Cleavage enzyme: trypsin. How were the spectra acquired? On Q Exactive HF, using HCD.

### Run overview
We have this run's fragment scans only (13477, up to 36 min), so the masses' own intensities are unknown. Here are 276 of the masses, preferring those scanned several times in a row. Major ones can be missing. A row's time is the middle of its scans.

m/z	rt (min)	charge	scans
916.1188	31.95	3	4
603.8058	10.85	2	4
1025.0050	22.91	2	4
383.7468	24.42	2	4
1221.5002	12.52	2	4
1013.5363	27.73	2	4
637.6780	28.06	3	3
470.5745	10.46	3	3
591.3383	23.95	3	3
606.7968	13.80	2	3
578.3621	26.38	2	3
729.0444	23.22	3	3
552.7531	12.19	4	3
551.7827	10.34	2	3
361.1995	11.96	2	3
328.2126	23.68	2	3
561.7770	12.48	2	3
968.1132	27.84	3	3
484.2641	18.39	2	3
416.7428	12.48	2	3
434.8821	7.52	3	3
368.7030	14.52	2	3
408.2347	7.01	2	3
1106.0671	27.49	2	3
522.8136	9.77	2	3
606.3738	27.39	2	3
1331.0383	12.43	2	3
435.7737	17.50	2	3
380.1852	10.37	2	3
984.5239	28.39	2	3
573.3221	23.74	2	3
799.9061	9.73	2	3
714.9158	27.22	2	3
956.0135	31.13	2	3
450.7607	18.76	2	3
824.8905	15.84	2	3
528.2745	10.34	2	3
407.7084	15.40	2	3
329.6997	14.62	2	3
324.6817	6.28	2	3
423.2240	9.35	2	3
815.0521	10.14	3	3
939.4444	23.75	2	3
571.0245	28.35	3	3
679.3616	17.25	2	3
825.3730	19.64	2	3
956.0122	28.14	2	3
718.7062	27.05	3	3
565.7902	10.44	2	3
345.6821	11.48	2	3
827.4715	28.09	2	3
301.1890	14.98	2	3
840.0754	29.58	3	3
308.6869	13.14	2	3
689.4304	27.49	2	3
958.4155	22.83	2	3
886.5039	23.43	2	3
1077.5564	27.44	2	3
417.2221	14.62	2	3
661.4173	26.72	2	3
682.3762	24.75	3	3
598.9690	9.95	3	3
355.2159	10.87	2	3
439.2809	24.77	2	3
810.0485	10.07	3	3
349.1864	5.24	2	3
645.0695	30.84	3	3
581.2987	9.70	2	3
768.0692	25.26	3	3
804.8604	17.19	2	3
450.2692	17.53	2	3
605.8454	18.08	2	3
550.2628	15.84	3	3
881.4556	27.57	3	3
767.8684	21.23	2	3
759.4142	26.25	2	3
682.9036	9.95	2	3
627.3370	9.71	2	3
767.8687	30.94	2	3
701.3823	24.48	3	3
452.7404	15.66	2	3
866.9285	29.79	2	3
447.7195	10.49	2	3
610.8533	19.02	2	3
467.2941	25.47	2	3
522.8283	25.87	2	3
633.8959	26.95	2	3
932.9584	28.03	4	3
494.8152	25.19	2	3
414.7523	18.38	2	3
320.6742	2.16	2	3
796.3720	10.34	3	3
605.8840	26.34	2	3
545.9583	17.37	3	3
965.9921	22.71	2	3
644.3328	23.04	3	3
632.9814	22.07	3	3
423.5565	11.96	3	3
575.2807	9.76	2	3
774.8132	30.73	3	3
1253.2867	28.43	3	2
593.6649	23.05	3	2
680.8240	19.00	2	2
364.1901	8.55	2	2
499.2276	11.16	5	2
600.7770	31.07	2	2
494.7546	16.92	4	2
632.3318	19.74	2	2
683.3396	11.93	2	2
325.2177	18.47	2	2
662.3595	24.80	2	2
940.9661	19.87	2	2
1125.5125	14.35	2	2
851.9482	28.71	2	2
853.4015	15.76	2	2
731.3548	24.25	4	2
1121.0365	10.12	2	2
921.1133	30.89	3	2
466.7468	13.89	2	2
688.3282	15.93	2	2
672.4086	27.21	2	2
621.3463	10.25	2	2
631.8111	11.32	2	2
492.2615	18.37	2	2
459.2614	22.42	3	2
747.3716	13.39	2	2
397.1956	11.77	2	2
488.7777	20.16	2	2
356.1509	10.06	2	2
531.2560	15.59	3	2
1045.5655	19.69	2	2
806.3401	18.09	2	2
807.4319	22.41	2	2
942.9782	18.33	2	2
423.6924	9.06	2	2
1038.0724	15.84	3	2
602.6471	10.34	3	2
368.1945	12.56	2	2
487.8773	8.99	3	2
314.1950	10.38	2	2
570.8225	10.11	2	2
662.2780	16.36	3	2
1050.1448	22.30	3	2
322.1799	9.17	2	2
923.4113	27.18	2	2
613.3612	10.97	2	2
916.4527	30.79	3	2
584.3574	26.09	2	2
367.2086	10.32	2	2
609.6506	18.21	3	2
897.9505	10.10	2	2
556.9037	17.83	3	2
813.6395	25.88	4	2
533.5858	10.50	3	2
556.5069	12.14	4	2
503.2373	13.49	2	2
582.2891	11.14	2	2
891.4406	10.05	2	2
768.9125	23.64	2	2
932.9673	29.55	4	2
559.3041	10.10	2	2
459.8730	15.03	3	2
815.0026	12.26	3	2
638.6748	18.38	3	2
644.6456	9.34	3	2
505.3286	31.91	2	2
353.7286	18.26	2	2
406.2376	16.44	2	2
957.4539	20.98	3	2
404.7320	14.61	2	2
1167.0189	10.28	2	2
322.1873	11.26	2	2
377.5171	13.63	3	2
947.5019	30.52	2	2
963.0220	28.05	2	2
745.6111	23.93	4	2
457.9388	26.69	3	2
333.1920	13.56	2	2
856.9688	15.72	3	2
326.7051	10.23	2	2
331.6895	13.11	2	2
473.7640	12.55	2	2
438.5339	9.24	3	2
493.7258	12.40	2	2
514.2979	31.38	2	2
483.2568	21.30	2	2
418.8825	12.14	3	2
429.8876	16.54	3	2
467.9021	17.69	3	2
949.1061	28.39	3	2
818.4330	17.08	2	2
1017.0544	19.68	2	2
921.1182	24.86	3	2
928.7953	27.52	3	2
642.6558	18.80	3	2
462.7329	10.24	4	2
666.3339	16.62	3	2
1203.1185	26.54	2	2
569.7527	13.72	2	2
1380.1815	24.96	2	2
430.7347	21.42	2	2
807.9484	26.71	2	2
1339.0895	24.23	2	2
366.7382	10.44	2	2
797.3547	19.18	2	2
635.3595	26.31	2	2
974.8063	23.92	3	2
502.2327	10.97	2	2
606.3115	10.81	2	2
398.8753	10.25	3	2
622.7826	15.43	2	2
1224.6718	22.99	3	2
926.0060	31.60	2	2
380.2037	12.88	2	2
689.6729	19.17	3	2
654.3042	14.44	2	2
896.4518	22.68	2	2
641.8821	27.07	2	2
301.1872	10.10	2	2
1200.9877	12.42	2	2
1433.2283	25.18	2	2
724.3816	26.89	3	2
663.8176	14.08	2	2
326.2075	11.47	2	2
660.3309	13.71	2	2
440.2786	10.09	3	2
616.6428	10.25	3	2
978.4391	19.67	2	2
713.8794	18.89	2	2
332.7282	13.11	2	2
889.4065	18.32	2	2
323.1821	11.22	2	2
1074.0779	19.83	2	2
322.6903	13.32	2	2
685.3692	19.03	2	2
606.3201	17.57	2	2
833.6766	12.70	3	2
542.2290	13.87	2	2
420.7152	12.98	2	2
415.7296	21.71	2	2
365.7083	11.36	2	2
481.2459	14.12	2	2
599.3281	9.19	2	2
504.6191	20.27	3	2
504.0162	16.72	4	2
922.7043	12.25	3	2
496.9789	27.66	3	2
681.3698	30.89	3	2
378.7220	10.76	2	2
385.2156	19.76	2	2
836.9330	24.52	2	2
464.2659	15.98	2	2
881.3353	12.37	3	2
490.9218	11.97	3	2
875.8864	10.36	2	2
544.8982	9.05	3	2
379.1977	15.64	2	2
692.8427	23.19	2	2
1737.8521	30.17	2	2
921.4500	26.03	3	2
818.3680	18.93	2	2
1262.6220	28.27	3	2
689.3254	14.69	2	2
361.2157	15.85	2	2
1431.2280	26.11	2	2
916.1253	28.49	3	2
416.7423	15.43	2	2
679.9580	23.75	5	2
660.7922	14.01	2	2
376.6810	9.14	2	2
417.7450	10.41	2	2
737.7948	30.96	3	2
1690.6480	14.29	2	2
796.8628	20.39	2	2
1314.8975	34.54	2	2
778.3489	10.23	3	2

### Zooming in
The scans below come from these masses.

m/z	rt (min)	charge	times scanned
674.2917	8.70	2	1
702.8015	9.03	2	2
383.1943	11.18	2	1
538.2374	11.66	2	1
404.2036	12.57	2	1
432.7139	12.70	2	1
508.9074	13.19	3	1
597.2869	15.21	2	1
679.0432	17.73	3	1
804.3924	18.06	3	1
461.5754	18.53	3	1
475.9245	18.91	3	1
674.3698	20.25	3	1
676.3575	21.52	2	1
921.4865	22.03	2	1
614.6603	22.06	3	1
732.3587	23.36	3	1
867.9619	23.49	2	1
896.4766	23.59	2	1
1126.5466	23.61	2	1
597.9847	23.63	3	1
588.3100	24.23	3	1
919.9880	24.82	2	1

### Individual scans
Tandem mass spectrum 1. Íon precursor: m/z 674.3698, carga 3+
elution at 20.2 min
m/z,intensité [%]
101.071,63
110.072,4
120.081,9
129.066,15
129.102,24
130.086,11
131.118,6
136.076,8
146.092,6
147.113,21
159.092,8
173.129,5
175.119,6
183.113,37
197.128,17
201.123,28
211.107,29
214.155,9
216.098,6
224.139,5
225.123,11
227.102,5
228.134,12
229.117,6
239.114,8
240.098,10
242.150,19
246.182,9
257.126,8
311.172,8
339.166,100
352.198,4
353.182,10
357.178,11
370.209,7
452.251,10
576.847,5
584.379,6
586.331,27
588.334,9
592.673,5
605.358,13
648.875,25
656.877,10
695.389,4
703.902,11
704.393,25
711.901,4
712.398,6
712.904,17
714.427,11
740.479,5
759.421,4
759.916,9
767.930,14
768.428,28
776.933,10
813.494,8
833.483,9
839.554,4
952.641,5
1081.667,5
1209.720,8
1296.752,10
Ions assigned:
  147.113 y1+
  246.182 y2+
  586.331 y6+
  714.427 y7+
  813.494 y8+
  576.847 y11++
  1209.720 y12+
  605.358 y12++
  1296.752 y13+
  648.875 y13++
  712.904 y14++
  776.933 y15++
  833.483 y16++
  228.134 b2+
  130.086 y1-NH3+
  703.902 y14-H2O++
  704.393 y14-NH3++
  767.930 y15-H2O++
  768.428 y15-NH3++
  211.107 b2-NH3+
  339.166 b3-NH3+
  452.251 b4-NH3+
  101.071 a1+
  257.126 int. QQ
Candidate: QVQLQQSGPELVKPGAS[Formyl]VK
Match confidence: less likely, 35%

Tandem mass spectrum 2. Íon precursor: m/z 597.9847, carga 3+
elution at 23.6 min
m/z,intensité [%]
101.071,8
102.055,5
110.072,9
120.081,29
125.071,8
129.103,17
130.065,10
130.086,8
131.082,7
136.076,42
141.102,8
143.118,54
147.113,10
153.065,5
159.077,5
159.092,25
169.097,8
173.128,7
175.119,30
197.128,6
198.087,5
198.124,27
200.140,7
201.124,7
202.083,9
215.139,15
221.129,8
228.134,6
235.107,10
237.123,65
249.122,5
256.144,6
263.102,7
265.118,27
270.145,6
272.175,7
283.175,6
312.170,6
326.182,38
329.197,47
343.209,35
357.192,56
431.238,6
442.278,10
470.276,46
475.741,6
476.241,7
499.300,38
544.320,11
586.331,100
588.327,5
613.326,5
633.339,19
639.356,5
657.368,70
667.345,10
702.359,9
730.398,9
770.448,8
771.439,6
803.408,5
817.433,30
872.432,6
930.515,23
Ions assigned:
  175.119 y1+
  343.209 y3+
  442.278 y4+
  499.300 y5+
  586.331 y6+
  657.368 y7+
  770.448 y8+
  357.192 b2+
  470.276 b3+
  633.339 b4+
  326.182 y3-NH3+
  639.356 y7-H2O+
  702.359 b5-H2O+
  803.408 b6-H2O+
  143.118 a1+
  329.197 a2+
  131.082 int. AS-CO
  141.102 int. PA-CO
  159.077 int. AS
  169.097 int. PA
  197.128 int. VP
  200.140 int. NL-CO
  202.083 int. SN
  228.134 int. NL
  136.076 imm Y
  159.092 imm W
Candidate: [Carbamidomethyl]-LWIYSTSNLASGVPAR
Match confidence: more likely than not, 75%

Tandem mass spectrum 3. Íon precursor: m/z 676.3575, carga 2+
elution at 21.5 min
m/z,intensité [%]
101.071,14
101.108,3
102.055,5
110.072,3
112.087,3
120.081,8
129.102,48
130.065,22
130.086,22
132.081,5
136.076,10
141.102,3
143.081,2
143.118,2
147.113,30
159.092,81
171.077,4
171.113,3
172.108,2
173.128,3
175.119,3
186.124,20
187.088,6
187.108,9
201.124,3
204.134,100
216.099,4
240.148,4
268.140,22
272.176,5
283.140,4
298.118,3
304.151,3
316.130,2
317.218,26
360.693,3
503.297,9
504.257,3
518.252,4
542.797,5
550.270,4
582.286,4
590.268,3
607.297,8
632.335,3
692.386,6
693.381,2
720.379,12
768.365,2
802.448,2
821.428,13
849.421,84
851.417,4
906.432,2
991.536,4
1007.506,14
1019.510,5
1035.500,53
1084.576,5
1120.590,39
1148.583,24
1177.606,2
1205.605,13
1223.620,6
Ions assigned:
  147.113 y1+
  204.134 y2+
  317.218 y3+
  503.297 y4+
  632.335 y5+
  802.448 y7+
  1084.576 y10+
  542.797 y10++
  268.140 b2+
  550.270 b5+
  607.297 b6+
  304.151 b6++
  720.379 b7+
  360.693 b7++
  849.421 b8+
  1035.500 b9+
  518.252 b9++
  1148.583 b10+
  1205.605 b11+
  129.102 y1-H2O+
  130.086 y1-NH3+
  186.124 y2-H2O+
  187.108 y2-NH3+
  590.268 b6-NH3+
  240.148 a2+
  692.386 a7+
  821.428 a8+
  1007.506 a9+
  1120.590 a10+
  1177.606 a11+
  143.118 int. GL-CO
  171.113 int. GL
  283.140 int. PGQ
  298.118 int. EW-H2O
  316.130 int. EW
  582.286 int. PGQGLE
  101.071 imm Q
  101.108 imm K
  102.055 imm E
  112.087 imm R-NH3
  159.092 imm W
Candidate: [Gln->pyro-Glu]-QRPGQGLEWIGK
Match confidence: almost certain, 99%

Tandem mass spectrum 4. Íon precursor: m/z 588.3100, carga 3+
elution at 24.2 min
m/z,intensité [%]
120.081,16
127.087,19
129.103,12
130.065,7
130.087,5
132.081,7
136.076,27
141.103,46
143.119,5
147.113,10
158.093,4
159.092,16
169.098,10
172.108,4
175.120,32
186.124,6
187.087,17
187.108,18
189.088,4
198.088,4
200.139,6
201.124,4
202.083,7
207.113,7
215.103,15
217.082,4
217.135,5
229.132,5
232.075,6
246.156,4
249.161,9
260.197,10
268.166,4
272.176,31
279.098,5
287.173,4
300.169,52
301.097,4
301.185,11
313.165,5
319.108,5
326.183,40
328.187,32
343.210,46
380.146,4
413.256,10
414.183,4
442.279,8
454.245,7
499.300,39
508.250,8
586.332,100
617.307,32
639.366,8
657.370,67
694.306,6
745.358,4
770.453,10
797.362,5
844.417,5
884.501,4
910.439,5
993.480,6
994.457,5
Ions assigned:
  175.120 y1+
  246.156 y2+
  343.210 y3+
  172.108 y3++
  442.279 y4+
  499.300 y5+
  586.332 y6+
  657.370 y7+
  770.453 y8+
  884.501 y9+
  300.169 b2+
  413.256 b3+
  158.093 y1-NH3+
  229.132 y2-NH3+
  326.183 y3-NH3+
  272.176 a2+
  141.103 int. PA-CO
  169.098 int. PA
  189.088 int. TS
  202.083 int. SN
  217.082 int. S[Formyl]T
  268.166 int. VPA
  279.098 int. YS[Formyl]
  380.146 int. YS[Formyl]T
  136.076 imm Y
  159.092 imm W
Candidate: LWIYS[Formyl]TSNLASGVPAR
Match confidence: less likely, 35%
Alternative assignments: LWIYSTS[Formyl]NLASGVPAR - less likely, 35%; LWIYST[Formyl]SNLASGVPAR - less likely, 15%

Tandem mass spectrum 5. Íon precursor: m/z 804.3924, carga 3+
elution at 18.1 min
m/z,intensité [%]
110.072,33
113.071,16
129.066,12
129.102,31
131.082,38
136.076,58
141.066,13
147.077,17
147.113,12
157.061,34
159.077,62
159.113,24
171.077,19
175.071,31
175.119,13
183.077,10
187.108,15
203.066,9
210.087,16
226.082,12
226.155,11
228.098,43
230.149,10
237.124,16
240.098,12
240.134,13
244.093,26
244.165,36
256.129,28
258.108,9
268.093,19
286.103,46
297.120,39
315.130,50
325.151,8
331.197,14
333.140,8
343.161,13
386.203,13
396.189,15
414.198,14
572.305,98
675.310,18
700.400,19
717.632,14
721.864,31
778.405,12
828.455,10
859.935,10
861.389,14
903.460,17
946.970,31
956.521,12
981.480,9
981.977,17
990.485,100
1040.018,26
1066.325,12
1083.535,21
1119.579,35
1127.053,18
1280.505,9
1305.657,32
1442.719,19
Ions assigned:
  175.119 y1+
  1040.018 y18++
  1083.535 y19++
  1127.053 y20++
  159.077 b2+
  333.140 b4+
  141.066 b2-H2O+
  228.098 b3-H2O+
  315.130 b4-H2O+
  131.082 a2+
  110.072 imm H
Candidate: GTSSTTITGKKCQSWAAM[Oxidation]FPHR
Match confidence: about even, 50%

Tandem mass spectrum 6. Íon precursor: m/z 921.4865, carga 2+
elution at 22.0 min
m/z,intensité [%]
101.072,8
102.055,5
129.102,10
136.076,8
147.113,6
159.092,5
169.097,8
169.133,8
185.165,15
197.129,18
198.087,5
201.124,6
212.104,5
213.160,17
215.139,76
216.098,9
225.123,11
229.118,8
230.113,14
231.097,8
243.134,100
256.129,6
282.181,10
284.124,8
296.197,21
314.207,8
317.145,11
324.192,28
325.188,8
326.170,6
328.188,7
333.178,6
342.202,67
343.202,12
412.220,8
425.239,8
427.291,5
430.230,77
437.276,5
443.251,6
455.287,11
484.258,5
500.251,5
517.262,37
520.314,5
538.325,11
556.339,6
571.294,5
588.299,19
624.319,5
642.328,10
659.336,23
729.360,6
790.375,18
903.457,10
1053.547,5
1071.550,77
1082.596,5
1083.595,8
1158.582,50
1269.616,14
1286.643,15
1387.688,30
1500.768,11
Ions assigned:
  147.113 y1+
  333.178 y3+
  430.230 y4+
  517.262 y5+
  588.299 y6+
  659.336 y7+
  790.375 y8+
  903.457 y9+
  1071.550 y11+
  1158.582 y12+
  1286.643 y13+
  1387.688 y14+
  1500.768 y15+
  243.134 b2+
  342.202 b3+
  455.287 b4+
  556.339 b5+
  129.102 y1-H2O+
  412.220 y4-H2O+
  1053.547 y11-H2O+
  1269.616 y13-NH3+
  225.123 b2-H2O+
  324.192 b3-H2O+
  437.276 b4-H2O+
  538.325 b5-H2O+
  102.055 a1+
  215.139 a2+
  314.207 a3+
  427.291 a4+
  169.097 int. PA
  185.165 int. IV-CO
  198.087 int. QS-H2O
  212.104 int. TQ-H2O
  213.160 int. IV
  216.098 int. QS
  230.113 int. TQ
  256.129 int. SPA
  282.181 int. PAL
  284.124 int. PGE
  317.145 int. TQS
  484.258 int. PALMA
  101.072 imm Q
Candidate: EIVLTQSPALMAASPGEK
Match confidence: almost certain, 99%

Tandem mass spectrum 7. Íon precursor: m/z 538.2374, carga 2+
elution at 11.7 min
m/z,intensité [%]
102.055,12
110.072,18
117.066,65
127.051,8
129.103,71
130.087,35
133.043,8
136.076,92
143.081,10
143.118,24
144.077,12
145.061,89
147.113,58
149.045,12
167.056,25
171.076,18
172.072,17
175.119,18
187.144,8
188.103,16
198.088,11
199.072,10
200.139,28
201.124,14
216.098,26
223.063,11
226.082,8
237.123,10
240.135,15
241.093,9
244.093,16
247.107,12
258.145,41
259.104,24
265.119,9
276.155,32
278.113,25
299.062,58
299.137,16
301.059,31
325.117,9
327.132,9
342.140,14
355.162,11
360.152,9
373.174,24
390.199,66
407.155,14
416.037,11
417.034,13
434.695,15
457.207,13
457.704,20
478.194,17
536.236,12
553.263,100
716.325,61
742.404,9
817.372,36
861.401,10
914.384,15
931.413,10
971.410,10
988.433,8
Ions assigned:
  147.113 y1+
  276.155 y2+
  390.199 y3+
  553.263 y4+
  716.325 y5+
  817.372 y6+
  931.413 y7+
  988.433 y8+
  145.061 b2+
  259.104 b3+
  360.152 b4+
  129.103 y1-H2O+
  130.087 y1-NH3+
  258.145 y2-H2O+
  373.174 y3-NH3+
  536.236 y4-NH3+
  914.384 y7-NH3+
  457.207 y7-H2O++
  971.410 y8-NH3+
  127.051 b2-H2O+
  241.093 b3-H2O+
  342.140 b4-H2O+
  117.066 a2+
  144.077 int. GN-CO
  172.072 int. GN
  188.103 int. NT-CO
  198.088 int. NT-H2O
  216.098 int. NT
  226.082 int. NE-H2O
  237.123 int. TY-CO
  244.093 int. NE
  247.107 int. TY-H2O
  265.119 int. TY
  278.113 int. YN
  299.137 int. YY-CO
  327.132 int. YY
  407.155 int. YNE
  102.055 imm E
  136.076 imm Y
Candidate: SGNTYYNEK
Match confidence: almost certain, 99%

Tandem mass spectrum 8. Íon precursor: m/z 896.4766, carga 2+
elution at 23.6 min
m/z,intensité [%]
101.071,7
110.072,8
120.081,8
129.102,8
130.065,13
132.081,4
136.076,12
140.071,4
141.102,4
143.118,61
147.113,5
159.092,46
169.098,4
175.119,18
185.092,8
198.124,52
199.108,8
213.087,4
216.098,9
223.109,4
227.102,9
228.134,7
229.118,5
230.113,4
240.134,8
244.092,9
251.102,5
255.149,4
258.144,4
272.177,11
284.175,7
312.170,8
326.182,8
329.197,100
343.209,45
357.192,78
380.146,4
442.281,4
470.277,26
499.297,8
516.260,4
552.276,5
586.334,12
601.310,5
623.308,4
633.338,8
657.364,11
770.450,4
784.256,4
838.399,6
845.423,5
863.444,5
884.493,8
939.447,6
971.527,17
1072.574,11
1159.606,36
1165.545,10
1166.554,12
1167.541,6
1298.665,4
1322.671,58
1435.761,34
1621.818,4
Ions assigned:
  175.119 y1+
  343.209 y3+
  442.281 y4+
  499.297 y5+
  586.334 y6+
  657.364 y7+
  770.450 y8+
  884.493 y9+
  971.527 y10+
  1072.574 y11+
  1159.606 y12+
  1322.671 y13+
  1435.761 y14+
  1621.818 y15+
  357.192 b2+
  470.277 b3+
  633.338 b4+
  326.182 y3-NH3+
  143.118 a1+
  329.197 a2+
  141.102 int. PA-CO
  169.098 int. PA
  216.098 int. ASG
  223.109 int. YS-CO
  228.134 int. NL
  251.102 int. YS
  136.076 imm Y
  159.092 imm W
Candidate: [Carbamidomethyl]-LWIYSTSNLASGVPAR
Match confidence: highly likely, 85%

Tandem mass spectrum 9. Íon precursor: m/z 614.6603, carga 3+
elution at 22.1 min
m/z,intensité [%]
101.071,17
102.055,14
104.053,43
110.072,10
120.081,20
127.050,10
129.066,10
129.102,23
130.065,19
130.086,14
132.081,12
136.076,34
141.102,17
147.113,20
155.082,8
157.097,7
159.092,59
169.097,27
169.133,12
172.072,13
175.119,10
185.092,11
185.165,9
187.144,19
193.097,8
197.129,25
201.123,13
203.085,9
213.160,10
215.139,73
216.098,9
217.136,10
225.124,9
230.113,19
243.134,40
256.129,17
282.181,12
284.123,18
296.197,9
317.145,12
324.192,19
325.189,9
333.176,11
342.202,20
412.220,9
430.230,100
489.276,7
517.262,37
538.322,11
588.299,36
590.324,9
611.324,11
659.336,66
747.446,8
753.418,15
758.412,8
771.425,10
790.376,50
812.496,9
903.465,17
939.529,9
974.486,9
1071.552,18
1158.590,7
The same neutral mass as scan 6, at another charge and at about the same time. The peaks in common include scan 6's y4+, y5+, y6+, y7+, y8+, y9+, y11+ and y12+.
Ions assigned:
  147.113 y1+
  333.176 y3+
  430.230 y4+
  517.262 y5+
  588.299 y6+
  659.336 y7+
  790.376 y8+
  903.465 y9+
  1071.552 y11+
  1158.590 y12+
  243.134 b2+
  342.202 b3+
  771.425 b7+
  129.102 y1-H2O+
  130.086 y1-NH3+
  412.220 y4-H2O+
  225.124 b2-H2O+
  324.192 b3-H2O+
  538.322 b5-H2O+
  753.418 b7-H2O+
  102.055 a1+
  215.139 a2+
  141.102 int. PA-CO
  155.082 int. PG
  157.097 int. SP-CO
  169.097 int. PA
  185.092 int. SP
  185.165 int. IV-CO
  203.085 int. MA
  213.160 int. IV
  216.098 int. QS
  230.113 int. TQ
  256.129 int. SPA
  282.181 int. PAL
  284.123 int. PGE
  317.145 int. TQS
  101.071 imm Q
  104.053 imm M
Candidate: EIVLTQSPALMAASPGEK
Match confidence: almost certain, 99%

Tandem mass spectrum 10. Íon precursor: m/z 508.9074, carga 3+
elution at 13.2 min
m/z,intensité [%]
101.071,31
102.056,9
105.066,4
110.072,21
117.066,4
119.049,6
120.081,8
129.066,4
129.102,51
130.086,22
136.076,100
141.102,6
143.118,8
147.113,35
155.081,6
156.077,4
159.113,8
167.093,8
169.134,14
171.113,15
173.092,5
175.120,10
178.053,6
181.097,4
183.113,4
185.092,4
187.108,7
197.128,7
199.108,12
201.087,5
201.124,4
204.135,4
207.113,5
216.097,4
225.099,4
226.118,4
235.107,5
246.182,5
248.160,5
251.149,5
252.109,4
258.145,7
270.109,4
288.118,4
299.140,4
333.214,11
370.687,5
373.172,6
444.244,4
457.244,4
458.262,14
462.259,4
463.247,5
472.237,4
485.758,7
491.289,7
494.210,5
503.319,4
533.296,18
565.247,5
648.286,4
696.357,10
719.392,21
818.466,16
Ions assigned:
  147.113 y1+
  246.182 y2+
  333.214 y3+
  462.259 y4+
  533.296 y5+
  696.357 y6+
  129.066 b1+
  494.210 b4+
  565.247 b5+
  129.102 y1-H2O+
  130.086 y1-NH3+
  444.244 y4-H2O+
  258.145 y5-H2O++
  225.099 b2-H2O+
  648.286 b6-H2O+
  101.071 a1+
  155.081 int. AT-H2O
  159.113 int. SV-CO
  173.092 int. AT
  187.108 int. SV
  201.087 int. AE
  207.113 int. YA-CO
  235.107 int. YA
  252.109 int. NH
  270.109 int. AES-H2O
  288.118 int. AES
  102.056 imm E
  110.072 imm H
  136.076 imm Y
Candidate: [Carbamidomethyl]-ANNHATYYAESVK
Match confidence: more likely than not, 75%
Alternative assignments: ANNH[Carbamidomethyl]ATYYAESVK - less likely, 10%

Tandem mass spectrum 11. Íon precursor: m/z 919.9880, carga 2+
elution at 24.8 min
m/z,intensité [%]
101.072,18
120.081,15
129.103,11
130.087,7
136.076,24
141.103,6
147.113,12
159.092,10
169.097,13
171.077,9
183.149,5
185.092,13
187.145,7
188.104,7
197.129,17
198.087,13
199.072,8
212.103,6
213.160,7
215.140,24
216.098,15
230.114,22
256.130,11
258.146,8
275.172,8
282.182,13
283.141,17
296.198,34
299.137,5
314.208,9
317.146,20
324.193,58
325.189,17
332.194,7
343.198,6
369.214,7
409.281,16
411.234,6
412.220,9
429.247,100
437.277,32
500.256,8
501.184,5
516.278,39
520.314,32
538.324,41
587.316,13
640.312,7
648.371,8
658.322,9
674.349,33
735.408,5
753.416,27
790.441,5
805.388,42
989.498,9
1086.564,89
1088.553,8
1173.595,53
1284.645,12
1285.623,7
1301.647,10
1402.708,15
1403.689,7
Ions assigned:
  147.113 y1+
  275.172 y2+
  332.194 y3+
  429.247 y4+
  516.278 y5+
  587.316 y6+
  674.349 y7+
  805.388 y8+
  1086.564 y11+
  1173.595 y12+
  1301.647 y13+
  1402.708 y14+
  324.193 b3+
  437.277 b4+
  538.324 b5+
  753.416 b7+
  129.103 y1-H2O+
  130.087 y1-NH3+
  258.146 y2-NH3+
  411.234 y4-H2O+
  412.220 y4-NH3+
  520.314 b5-H2O+
  648.371 b6-H2O+
  735.408 b7-H2O+
  197.129 a2+
  296.198 a3+
  409.281 a4+
  141.103 int. PA-CO
  169.097 int. PA
  185.092 int. SP
  187.145 int. LT-CO
  188.104 int. QS-CO
  198.087 int. QS-H2O
  212.103 int. TQ-H2O
  213.160 int. IV
  215.140 int. LT
  216.098 int. QS
  230.114 int. TQ
  256.130 int. SPA
  282.182 int. PAI
  283.141 int. PGQ
  299.137 int. TQS-H2O
  314.208 int. VLT
  317.146 int. TQS
  325.189 int. LTQ-H2O
  343.198 int. LTQ
  369.214 int. SPAI
  500.256 int. PAIMS
  101.072 imm Q
Candidate: [Gln->pyro-Glu]-QIVLTQSPAIMSASPGQK
Match confidence: almost certain, 99%

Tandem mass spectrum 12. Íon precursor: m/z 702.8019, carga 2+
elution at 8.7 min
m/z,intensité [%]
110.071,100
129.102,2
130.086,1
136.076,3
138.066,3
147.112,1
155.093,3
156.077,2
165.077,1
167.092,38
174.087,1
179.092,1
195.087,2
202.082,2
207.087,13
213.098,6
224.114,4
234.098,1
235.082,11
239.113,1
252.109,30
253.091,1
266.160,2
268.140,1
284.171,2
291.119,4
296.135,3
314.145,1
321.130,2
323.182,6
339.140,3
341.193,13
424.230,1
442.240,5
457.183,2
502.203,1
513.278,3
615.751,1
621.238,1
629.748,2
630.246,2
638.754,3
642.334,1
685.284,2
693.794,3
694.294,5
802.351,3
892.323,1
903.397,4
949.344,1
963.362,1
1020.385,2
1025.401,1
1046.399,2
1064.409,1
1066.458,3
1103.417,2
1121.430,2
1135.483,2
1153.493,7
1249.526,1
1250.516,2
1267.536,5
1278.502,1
Ions assigned:
  147.112 y1+
  341.193 y2+
  442.240 y3+
  513.278 y4+
  802.351 y6+
  903.397 y7+
  1066.458 y8+
  1153.493 y9+
  1267.536 y10+
  252.109 b2+
  339.140 b3+
  502.203 b4+
  892.323 b7+
  963.362 b8+
  1064.409 b9+
  629.748 b10++
  129.102 y1-H2O+
  130.086 y1-NH3+
  323.182 y2-H2O+
  424.230 y3-H2O+
  1135.483 y9-H2O+
  1249.526 y10-H2O+
  1250.516 y10-NH3+
  234.098 b2-H2O+
  235.082 b2-NH3+
  321.130 b3-H2O+
  1046.399 b9-H2O+
  621.238 b10-NH3++
  224.114 a2+
  693.794 parent-H2O++
  694.294 parent-NH3++
  174.087 int. NS-CO
  202.082 int. NS
  268.140 int. TH[Carbamidomethyl]-CO
  296.135 int. TH[Carbamidomethyl]
  110.071 imm H
  136.076 imm Y
  630.246 b10++ M+1
Candidate: HNSYTC[Carbamidomethyl]EATH[Carbamidomethyl]K
Match confidence: more likely than not, 75%

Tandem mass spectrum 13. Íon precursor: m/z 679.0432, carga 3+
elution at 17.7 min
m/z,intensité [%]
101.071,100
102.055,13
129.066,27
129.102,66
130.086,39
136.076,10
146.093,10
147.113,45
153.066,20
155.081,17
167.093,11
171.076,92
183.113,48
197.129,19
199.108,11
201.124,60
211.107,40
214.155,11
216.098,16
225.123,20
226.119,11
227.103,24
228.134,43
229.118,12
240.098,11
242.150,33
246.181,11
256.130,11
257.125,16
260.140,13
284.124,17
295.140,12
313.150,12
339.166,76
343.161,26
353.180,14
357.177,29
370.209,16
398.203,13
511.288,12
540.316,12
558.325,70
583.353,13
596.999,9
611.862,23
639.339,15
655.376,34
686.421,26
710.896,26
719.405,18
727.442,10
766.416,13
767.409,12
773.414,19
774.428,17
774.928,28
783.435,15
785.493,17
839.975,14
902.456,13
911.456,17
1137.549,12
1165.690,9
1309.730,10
Ions assigned:
  147.113 y1+
  246.181 y2+
  558.325 y6+
  686.421 y7+
  785.493 y8+
  171.076 b1+
  398.203 b3+
  511.288 b4+
  639.339 b5+
  767.409 b6+
  911.456 b8+
  1137.549 b10+
  129.102 y1-H2O+
  130.086 y1-NH3+
  540.316 y6-H2O+
  242.150 a2+
  370.209 a3+
  216.098 int. GAS
  226.119 int. PGA
  284.124 int. GPE
  313.150 int. PGAS
  101.071 imm Q
  102.055 imm E
Candidate: [Acetyl]-QVQLQQSGPELVKPGASVK
Match confidence: almost certain, 99%

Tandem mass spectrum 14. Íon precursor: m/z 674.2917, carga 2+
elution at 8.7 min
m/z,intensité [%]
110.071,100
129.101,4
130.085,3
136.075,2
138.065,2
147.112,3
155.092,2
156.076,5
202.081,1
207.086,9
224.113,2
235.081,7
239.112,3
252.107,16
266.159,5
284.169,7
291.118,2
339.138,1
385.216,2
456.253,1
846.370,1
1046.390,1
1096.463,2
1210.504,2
Ions assigned:
  147.112 y1+
  284.169 y2+
  385.216 y3+
  456.253 y4+
  846.370 y7+
  1096.463 y9+
  1210.504 y10+
  252.107 b2+
  339.138 b3+
  129.101 y1-H2O+
  130.085 y1-NH3+
  266.159 y2-H2O+
  235.081 b2-NH3+
  1046.390 b9-H2O+
  224.113 a2+
  202.081 int. NS
  239.112 int. TH
  110.071 imm H
  136.075 imm Y
Candidate: HNSYTC[Carbamidomethyl]EATHK
Match confidence: almost certain, 99%

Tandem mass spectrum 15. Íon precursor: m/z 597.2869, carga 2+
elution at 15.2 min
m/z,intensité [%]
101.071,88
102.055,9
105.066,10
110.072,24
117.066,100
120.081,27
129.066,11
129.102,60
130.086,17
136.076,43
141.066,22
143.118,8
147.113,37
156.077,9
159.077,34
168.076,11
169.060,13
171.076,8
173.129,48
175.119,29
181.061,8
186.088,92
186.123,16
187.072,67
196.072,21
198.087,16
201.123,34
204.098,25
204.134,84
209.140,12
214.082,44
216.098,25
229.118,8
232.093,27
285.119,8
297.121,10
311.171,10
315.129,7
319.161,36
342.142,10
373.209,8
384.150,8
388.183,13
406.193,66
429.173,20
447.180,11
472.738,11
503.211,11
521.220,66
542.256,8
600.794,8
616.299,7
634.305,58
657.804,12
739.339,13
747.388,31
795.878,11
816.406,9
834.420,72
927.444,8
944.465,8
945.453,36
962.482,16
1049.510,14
Ions assigned:
  147.113 y1+
  204.134 y2+
  319.161 y3+
  406.193 y4+
  521.220 y5+
  634.305 y6+
  747.388 y7+
  834.420 y8+
  962.482 y9+
  1049.510 y10+
  232.093 b2+
  447.180 b4+
  129.102 y1-H2O+
  130.086 y1-NH3+
  186.123 y2-H2O+
  388.183 y4-H2O+
  503.211 y5-H2O+
  616.299 y6-H2O+
  816.406 y8-H2O+
  944.465 y9-H2O+
  945.453 y9-NH3+
  472.738 y9-H2O++
  214.082 b2-H2O+
  342.142 b3-H2O+
  429.173 b4-H2O+
  542.256 b5-H2O+
  117.066 a1+
  204.098 a2+
  173.129 int. SL-CO
  198.087 int. SQ-H2O
  201.123 int. SL
  216.098 int. SQ
  229.118 int. LD
  101.071 imm Q
Candidate: [Carbamidomethyl]-SSQSLLDSDGK
Match confidence: highly likely, 85%

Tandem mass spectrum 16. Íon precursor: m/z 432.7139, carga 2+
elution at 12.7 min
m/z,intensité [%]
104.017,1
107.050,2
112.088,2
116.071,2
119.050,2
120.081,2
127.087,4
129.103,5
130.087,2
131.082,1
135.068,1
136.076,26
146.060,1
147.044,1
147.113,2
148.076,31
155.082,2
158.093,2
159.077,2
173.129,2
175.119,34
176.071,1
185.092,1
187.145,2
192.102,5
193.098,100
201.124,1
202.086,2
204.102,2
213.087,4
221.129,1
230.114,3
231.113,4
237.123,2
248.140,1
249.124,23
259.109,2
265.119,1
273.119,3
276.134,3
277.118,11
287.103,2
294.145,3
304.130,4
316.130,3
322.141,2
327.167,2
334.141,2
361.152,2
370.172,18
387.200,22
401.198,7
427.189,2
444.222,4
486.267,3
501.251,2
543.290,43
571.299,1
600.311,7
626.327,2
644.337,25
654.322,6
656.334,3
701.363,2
Ions assigned:
  175.119 y1+
  387.200 y3+
  486.267 y4+
  543.290 y5+
  644.337 y6+
  322.141 b2+
  158.093 y1-NH3+
  273.119 y2-NH3+
  370.172 y3-NH3+
  626.327 y6-H2O+
  304.130 b2-H2O+
  361.152 b3-H2O+
  193.098 a1+
  294.145 a2+
  131.082 int. TG-CO
  159.077 int. TG
  185.092 int. PD-CO
  213.087 int. PD
  112.088 imm R-NH3
  136.076 imm Y
Candidate: [Carbamidomethyl]-YTGVPDR
Match confidence: more likely than not, 70%

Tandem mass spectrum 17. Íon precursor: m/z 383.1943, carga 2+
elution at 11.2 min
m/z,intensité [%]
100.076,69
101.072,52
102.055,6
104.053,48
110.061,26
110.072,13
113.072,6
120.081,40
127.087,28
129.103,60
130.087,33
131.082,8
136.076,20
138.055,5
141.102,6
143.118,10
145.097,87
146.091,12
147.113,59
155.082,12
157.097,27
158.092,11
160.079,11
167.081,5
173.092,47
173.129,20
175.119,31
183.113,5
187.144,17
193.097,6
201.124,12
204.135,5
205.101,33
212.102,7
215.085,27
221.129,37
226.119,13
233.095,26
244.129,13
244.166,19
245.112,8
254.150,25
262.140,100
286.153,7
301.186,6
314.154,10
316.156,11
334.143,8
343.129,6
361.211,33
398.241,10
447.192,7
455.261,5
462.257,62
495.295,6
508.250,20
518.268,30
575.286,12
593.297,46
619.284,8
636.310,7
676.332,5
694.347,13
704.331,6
Ions assigned:
  147.113 y1+
  262.140 y2+
  361.211 y3+
  462.257 y4+
  593.297 y5+
  694.347 y6+
  173.092 b2+
  129.103 y1-H2O+
  130.087 y1-NH3+
  244.129 y2-H2O+
  245.112 y2-NH3+
  575.286 y5-H2O+
  676.332 y6-H2O+
  155.082 b2-H2O+
  145.097 a2+
  173.129 int. TV-CO
  183.113 int. TV-H2O
  201.124 int. TV
  205.101 int. TM-CO
  215.085 int. TM-H2O
  233.095 int. TM
  334.143 int. TMT
  447.192 int. MTVD
  104.053 imm M
Candidate: ATMTVDK
Match confidence: almost certain, 99%

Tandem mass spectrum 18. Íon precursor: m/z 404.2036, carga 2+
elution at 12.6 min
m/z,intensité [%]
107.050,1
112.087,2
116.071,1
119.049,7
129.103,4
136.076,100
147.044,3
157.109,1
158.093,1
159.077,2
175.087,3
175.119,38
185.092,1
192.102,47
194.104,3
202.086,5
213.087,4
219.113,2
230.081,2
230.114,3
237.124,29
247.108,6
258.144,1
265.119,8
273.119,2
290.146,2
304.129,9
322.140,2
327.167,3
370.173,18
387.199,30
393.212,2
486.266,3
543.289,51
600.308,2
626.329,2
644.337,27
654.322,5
Ions assigned:
  175.119 y1+
  290.146 y2+
  387.199 y3+
  486.266 y4+
  543.289 y5+
  644.337 y6+
  265.119 b2+
  322.140 b3+
  157.109 y1-H2O+
  158.093 y1-NH3+
  273.119 y2-NH3+
  370.173 y3-NH3+
  626.329 y6-H2O+
  247.108 b2-H2O+
  304.129 b3-H2O+
  237.124 a2+
  159.077 int. TG
  185.092 int. PD-CO
  213.087 int. PD
  258.144 int. TGV
  112.087 imm R-NH3
  136.076 imm Y
Candidate: YTGVPDR
Match confidence: almost certain, 99%

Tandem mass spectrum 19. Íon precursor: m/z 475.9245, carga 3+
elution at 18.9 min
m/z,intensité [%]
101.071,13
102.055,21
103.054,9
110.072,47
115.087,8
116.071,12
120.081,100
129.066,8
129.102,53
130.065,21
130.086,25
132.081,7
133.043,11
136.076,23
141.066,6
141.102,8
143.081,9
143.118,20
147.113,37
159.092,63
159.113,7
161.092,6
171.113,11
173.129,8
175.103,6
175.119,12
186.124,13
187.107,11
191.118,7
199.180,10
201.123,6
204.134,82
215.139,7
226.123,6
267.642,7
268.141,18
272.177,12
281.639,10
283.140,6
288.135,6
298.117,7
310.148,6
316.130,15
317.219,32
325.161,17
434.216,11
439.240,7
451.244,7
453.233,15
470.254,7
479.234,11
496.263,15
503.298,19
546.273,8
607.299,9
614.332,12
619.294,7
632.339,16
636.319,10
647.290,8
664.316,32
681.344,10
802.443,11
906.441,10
Ions assigned:
  147.113 y1+
  204.134 y2+
  317.219 y3+
  159.113 y3++
  503.298 y4+
  632.339 y5+
  802.443 y7+
  439.240 b3+
  496.263 b4+
  681.344 b6+
  129.102 y1-H2O+
  130.086 y1-NH3+
  186.124 y2-H2O+
  187.107 y2-NH3+
  614.332 y5-H2O+
  325.161 b2-NH3+
  479.234 b4-NH3+
  607.299 b5-NH3+
  664.316 b6-NH3+
  906.441 b8-NH3+
  453.233 b8-H2O++
  546.273 b9-H2O++
  470.254 parent-NH3+++
  143.118 int. GL-CO
  171.113 int. GL
  283.140 int. PGQ
  288.135 int. EW-CO
  298.117 int. EW-H2O
  316.130 int. EW
  101.071 imm Q
  102.055 imm E
  159.092 imm W
Candidate: [Carbamidomethyl]-QRPGQGLEWIGK
Match confidence: about even, 45%

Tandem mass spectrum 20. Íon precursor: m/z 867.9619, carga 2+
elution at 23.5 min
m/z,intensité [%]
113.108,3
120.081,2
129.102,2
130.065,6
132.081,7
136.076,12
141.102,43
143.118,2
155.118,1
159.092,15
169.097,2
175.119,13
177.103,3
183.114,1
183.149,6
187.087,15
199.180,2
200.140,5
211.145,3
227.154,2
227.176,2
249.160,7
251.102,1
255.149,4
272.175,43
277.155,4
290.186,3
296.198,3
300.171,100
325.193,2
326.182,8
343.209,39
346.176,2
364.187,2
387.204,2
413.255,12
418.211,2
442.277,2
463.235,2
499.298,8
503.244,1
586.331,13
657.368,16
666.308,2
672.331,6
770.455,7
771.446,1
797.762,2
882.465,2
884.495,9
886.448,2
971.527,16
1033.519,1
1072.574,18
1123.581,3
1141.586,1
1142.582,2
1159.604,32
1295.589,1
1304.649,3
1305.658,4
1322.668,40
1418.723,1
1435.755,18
Against scan 8, this peptide measures about 57.03 Da lighter. Shared peaks include scan 8's y7+, y8+, y9+, y10+, y11+, y12+, y13+ and y14+. Shifted by that mass: that scan's b2+ to 300.171, b3+ to 413.255.
Ions assigned:
  175.119 y1+
  343.209 y3+
  442.277 y4+
  499.298 y5+
  586.331 y6+
  657.368 y7+
  770.455 y8+
  884.495 y9+
  971.527 y10+
  1072.574 y11+
  1159.604 y12+
  1322.668 y13+
  1435.755 y14+
  300.171 b2+
  413.255 b3+
  326.182 y3-NH3+
  1141.586 y12-H2O+
  1142.582 y12-NH3+
  1304.649 y13-H2O+
  1418.723 y14-NH3+
  272.175 a2+
  141.102 int. PA-CO
  169.097 int. PA
  249.160 int. IY-CO
  251.102 int. YS
  277.155 int. IY
  346.176 int. IYS-H2O
  364.187 int. IYS
  463.235 int. WIY
  136.076 imm Y
  159.092 imm W
  1305.658 y13-H2O+ M+1
Candidate: LWIYSTSNLASGVPAR
Match confidence: almost certain, 99%

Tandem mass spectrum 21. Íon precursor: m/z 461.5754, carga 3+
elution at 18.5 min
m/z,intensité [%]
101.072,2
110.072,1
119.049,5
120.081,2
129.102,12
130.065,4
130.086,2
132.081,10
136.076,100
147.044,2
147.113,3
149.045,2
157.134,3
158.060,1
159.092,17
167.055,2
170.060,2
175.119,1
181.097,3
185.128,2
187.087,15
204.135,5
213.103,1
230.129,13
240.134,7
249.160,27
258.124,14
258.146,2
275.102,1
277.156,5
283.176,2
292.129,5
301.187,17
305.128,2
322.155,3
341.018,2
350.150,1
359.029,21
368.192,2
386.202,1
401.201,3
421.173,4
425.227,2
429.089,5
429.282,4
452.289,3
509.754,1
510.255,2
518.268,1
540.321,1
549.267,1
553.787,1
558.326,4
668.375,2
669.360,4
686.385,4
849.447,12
Ions assigned:
  147.113 y1+
  204.135 y2+
  301.187 y3+
  429.282 y4+
  558.326 y5+
  686.385 y6+
  849.447 y7+
  425.227 y7++
  518.268 y8++
  553.787 y9++
  277.156 b2+
  129.102 y1-H2O+
  130.086 y1-NH3+
  283.176 y3-H2O+
  540.321 y5-H2O+
  668.375 y6-H2O+
  669.360 y6-NH3+
  509.754 y8-NH3++
  249.160 a2+
  157.134 int. LA-CO
  185.128 int. LA
  230.129 int. AW-CO
  240.134 int. EK-H2O
  258.124 int. AW
  258.146 int. EK
  292.129 int. YQ
  322.155 int. WY-CO
  350.150 int. WY
  368.192 int. QEK-H2O
  386.202 int. QEK
  421.173 int. YQE
  549.267 int. YQEK
  101.072 imm Q
  136.076 imm Y
  159.092 imm W
  510.255 y8-NH3++ M+1
Candidate: YLAWYQEKPGK
Match confidence: almost certain, 99%

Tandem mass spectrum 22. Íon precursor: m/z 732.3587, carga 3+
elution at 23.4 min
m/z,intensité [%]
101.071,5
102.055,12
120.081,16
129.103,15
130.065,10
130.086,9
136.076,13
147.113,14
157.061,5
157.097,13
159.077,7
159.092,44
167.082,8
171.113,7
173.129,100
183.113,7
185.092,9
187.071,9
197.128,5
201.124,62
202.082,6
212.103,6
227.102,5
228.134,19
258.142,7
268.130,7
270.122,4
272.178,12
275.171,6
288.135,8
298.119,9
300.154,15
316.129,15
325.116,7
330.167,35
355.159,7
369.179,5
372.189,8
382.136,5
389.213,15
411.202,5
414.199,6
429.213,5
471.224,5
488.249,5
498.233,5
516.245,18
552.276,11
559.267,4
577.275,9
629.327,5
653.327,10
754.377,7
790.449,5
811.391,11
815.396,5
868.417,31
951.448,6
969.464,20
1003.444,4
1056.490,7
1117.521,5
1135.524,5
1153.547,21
Ions assigned:
  147.113 y1+
  275.171 y2+
  389.213 y3+
  552.276 y4+
  653.327 y5+
  754.377 y6+
  811.391 y7+
  868.417 y8+
  969.464 y9+
  1056.490 y10+
  1153.547 y11+
  577.275 y11++
  201.124 b2+
  330.167 b3+
  516.245 b4+
  629.327 b5+
  815.396 b7+
  129.103 y1-H2O+
  130.086 y1-NH3+
  258.142 y2-NH3+
  372.189 y3-NH3+
  268.130 y4-NH3++
  369.179 y6-NH3++
  951.448 y9-H2O+
  1135.524 y11-H2O+
  183.113 b2-H2O+
  498.233 b4-H2O+
  173.129 a2+
  488.249 a4+
  157.097 int. PS-CO
  159.077 int. TG
  167.082 int. PS-H2O
  171.113 int. IG
  185.092 int. PS
  187.071 int. GE
  212.103 int. NP
  228.134 int. IN
  288.135 int. EW-CO
  298.119 int. EW-H2O
  300.154 int. IGE
  316.129 int. EW
  411.202 int. LEW-H2O
  414.199 int. GEIN
  429.213 int. LEW
  101.071 imm Q
  102.055 imm E
  136.076 imm Y
  159.092 imm W
Candidate: SLEWIGEINPSTGGTTYNQK
Match confidence: almost certain, 99%

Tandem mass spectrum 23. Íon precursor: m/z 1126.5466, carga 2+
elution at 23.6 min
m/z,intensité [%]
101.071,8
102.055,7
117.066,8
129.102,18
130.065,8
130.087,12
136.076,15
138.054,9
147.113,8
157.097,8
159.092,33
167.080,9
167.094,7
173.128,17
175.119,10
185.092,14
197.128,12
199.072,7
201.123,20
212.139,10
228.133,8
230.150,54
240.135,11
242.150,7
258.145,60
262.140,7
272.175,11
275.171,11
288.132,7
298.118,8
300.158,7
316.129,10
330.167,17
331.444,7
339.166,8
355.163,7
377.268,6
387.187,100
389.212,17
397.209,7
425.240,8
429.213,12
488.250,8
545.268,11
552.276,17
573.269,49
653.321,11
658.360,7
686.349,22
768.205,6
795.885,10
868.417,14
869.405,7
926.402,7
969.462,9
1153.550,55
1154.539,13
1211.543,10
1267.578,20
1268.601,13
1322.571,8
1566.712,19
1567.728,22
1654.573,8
Compared with scan 22, the neutral mass is about 57.02 Da heavier. The peaks in common include scan 22's y1+, y2+, y3+, y4+, y5+, y8+, y9+ and y11+. Moved by the same mass: that scan's b2+ to 258.145, b3+ to 387.187, b4+ to 573.269, b5+ to 686.349.
Ions assigned:
  147.113 y1+
  275.171 y2+
  389.212 y3+
  552.276 y4+
  653.321 y5+
  868.417 y8+
  969.462 y9+
  1153.550 y11+
  1267.578 y12+
  1566.712 y15+
  258.145 b2+
  387.187 b3+
  573.269 b4+
  686.349 b5+
  129.102 y1-H2O+
  130.087 y1-NH3+
  240.135 b2-H2O+
  117.066 a1+
  230.150 a2+
  545.268 a4+
  157.097 int. PS-CO
  167.080 int. PS-H2O
  185.092 int. PS
  228.133 int. IN
  288.132 int. EW-CO
  298.118 int. EW-H2O
  316.129 int. EW
  429.213 int. LEW
  101.071 imm Q
  102.055 imm E
  136.076 imm Y
  159.092 imm W
  1567.728 y15+ M+1
Candidate: [Carbamidomethyl]-SLEWIGEINPSTGGTTYNQK
Match confidence: more likely than not, 70%
Alternative assignments: SLE[Carbamidomethyl]WIGEINPSTGGTTYNQK - less likely, 5%

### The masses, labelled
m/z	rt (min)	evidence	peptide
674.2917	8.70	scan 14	HNSYTC[Carbamidomethyl]EATHK
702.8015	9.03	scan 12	HNSYTC[Carbamidomethyl]EATH[Carbamidomethyl]K (uncertain)
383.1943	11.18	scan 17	ATMTVDK
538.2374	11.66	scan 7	SGNTYYNEK
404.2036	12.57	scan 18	YTGVPDR
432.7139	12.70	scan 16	[Carbamidomethyl]-YTGVPDR (uncertain)
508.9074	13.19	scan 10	[Carbamidomethyl]-ANNHATYYAESVK (site uncertain)
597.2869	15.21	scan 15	[Carbamidomethyl]-SSQSLLDSDGK
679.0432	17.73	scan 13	[Acetyl]-QVQLQQSGPELVKPGASVK
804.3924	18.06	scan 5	GTSSTTITGKKCQSWAAM[Oxidation]FPHR (uncertain)
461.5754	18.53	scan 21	YLAWYQEKPGK
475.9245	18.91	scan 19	[Carbamidomethyl]-QRPGQGLEWIGK (only a guess)
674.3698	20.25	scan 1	QVQLQQSGPELVKPGAS[Formyl]VK (only a guess)
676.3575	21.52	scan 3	[Gln->pyro-Glu]-QRPGQGLEWIGK
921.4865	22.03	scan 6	EIVLTQSPALMAASPGEK
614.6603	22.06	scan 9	EIVLTQSPALMAASPGEK
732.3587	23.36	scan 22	SLEWIGEINPSTGGTTYNQK
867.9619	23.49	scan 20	LWIYSTSNLASGVPAR
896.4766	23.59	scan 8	[Carbamidomethyl]-LWIYSTSNLASGVPAR
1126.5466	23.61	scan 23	[Carbamidomethyl]-SLEWIGEINPSTGGTTYNQK (uncertain)
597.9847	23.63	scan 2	[Carbamidomethyl]-LWIYSTSNLASGVPAR (uncertain)
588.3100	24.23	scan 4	LWIYS[Formyl]TSNLASGVPAR (site uncertain)
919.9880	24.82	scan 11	[Gln->pyro-Glu]-QIVLTQSPAIMSASPGQK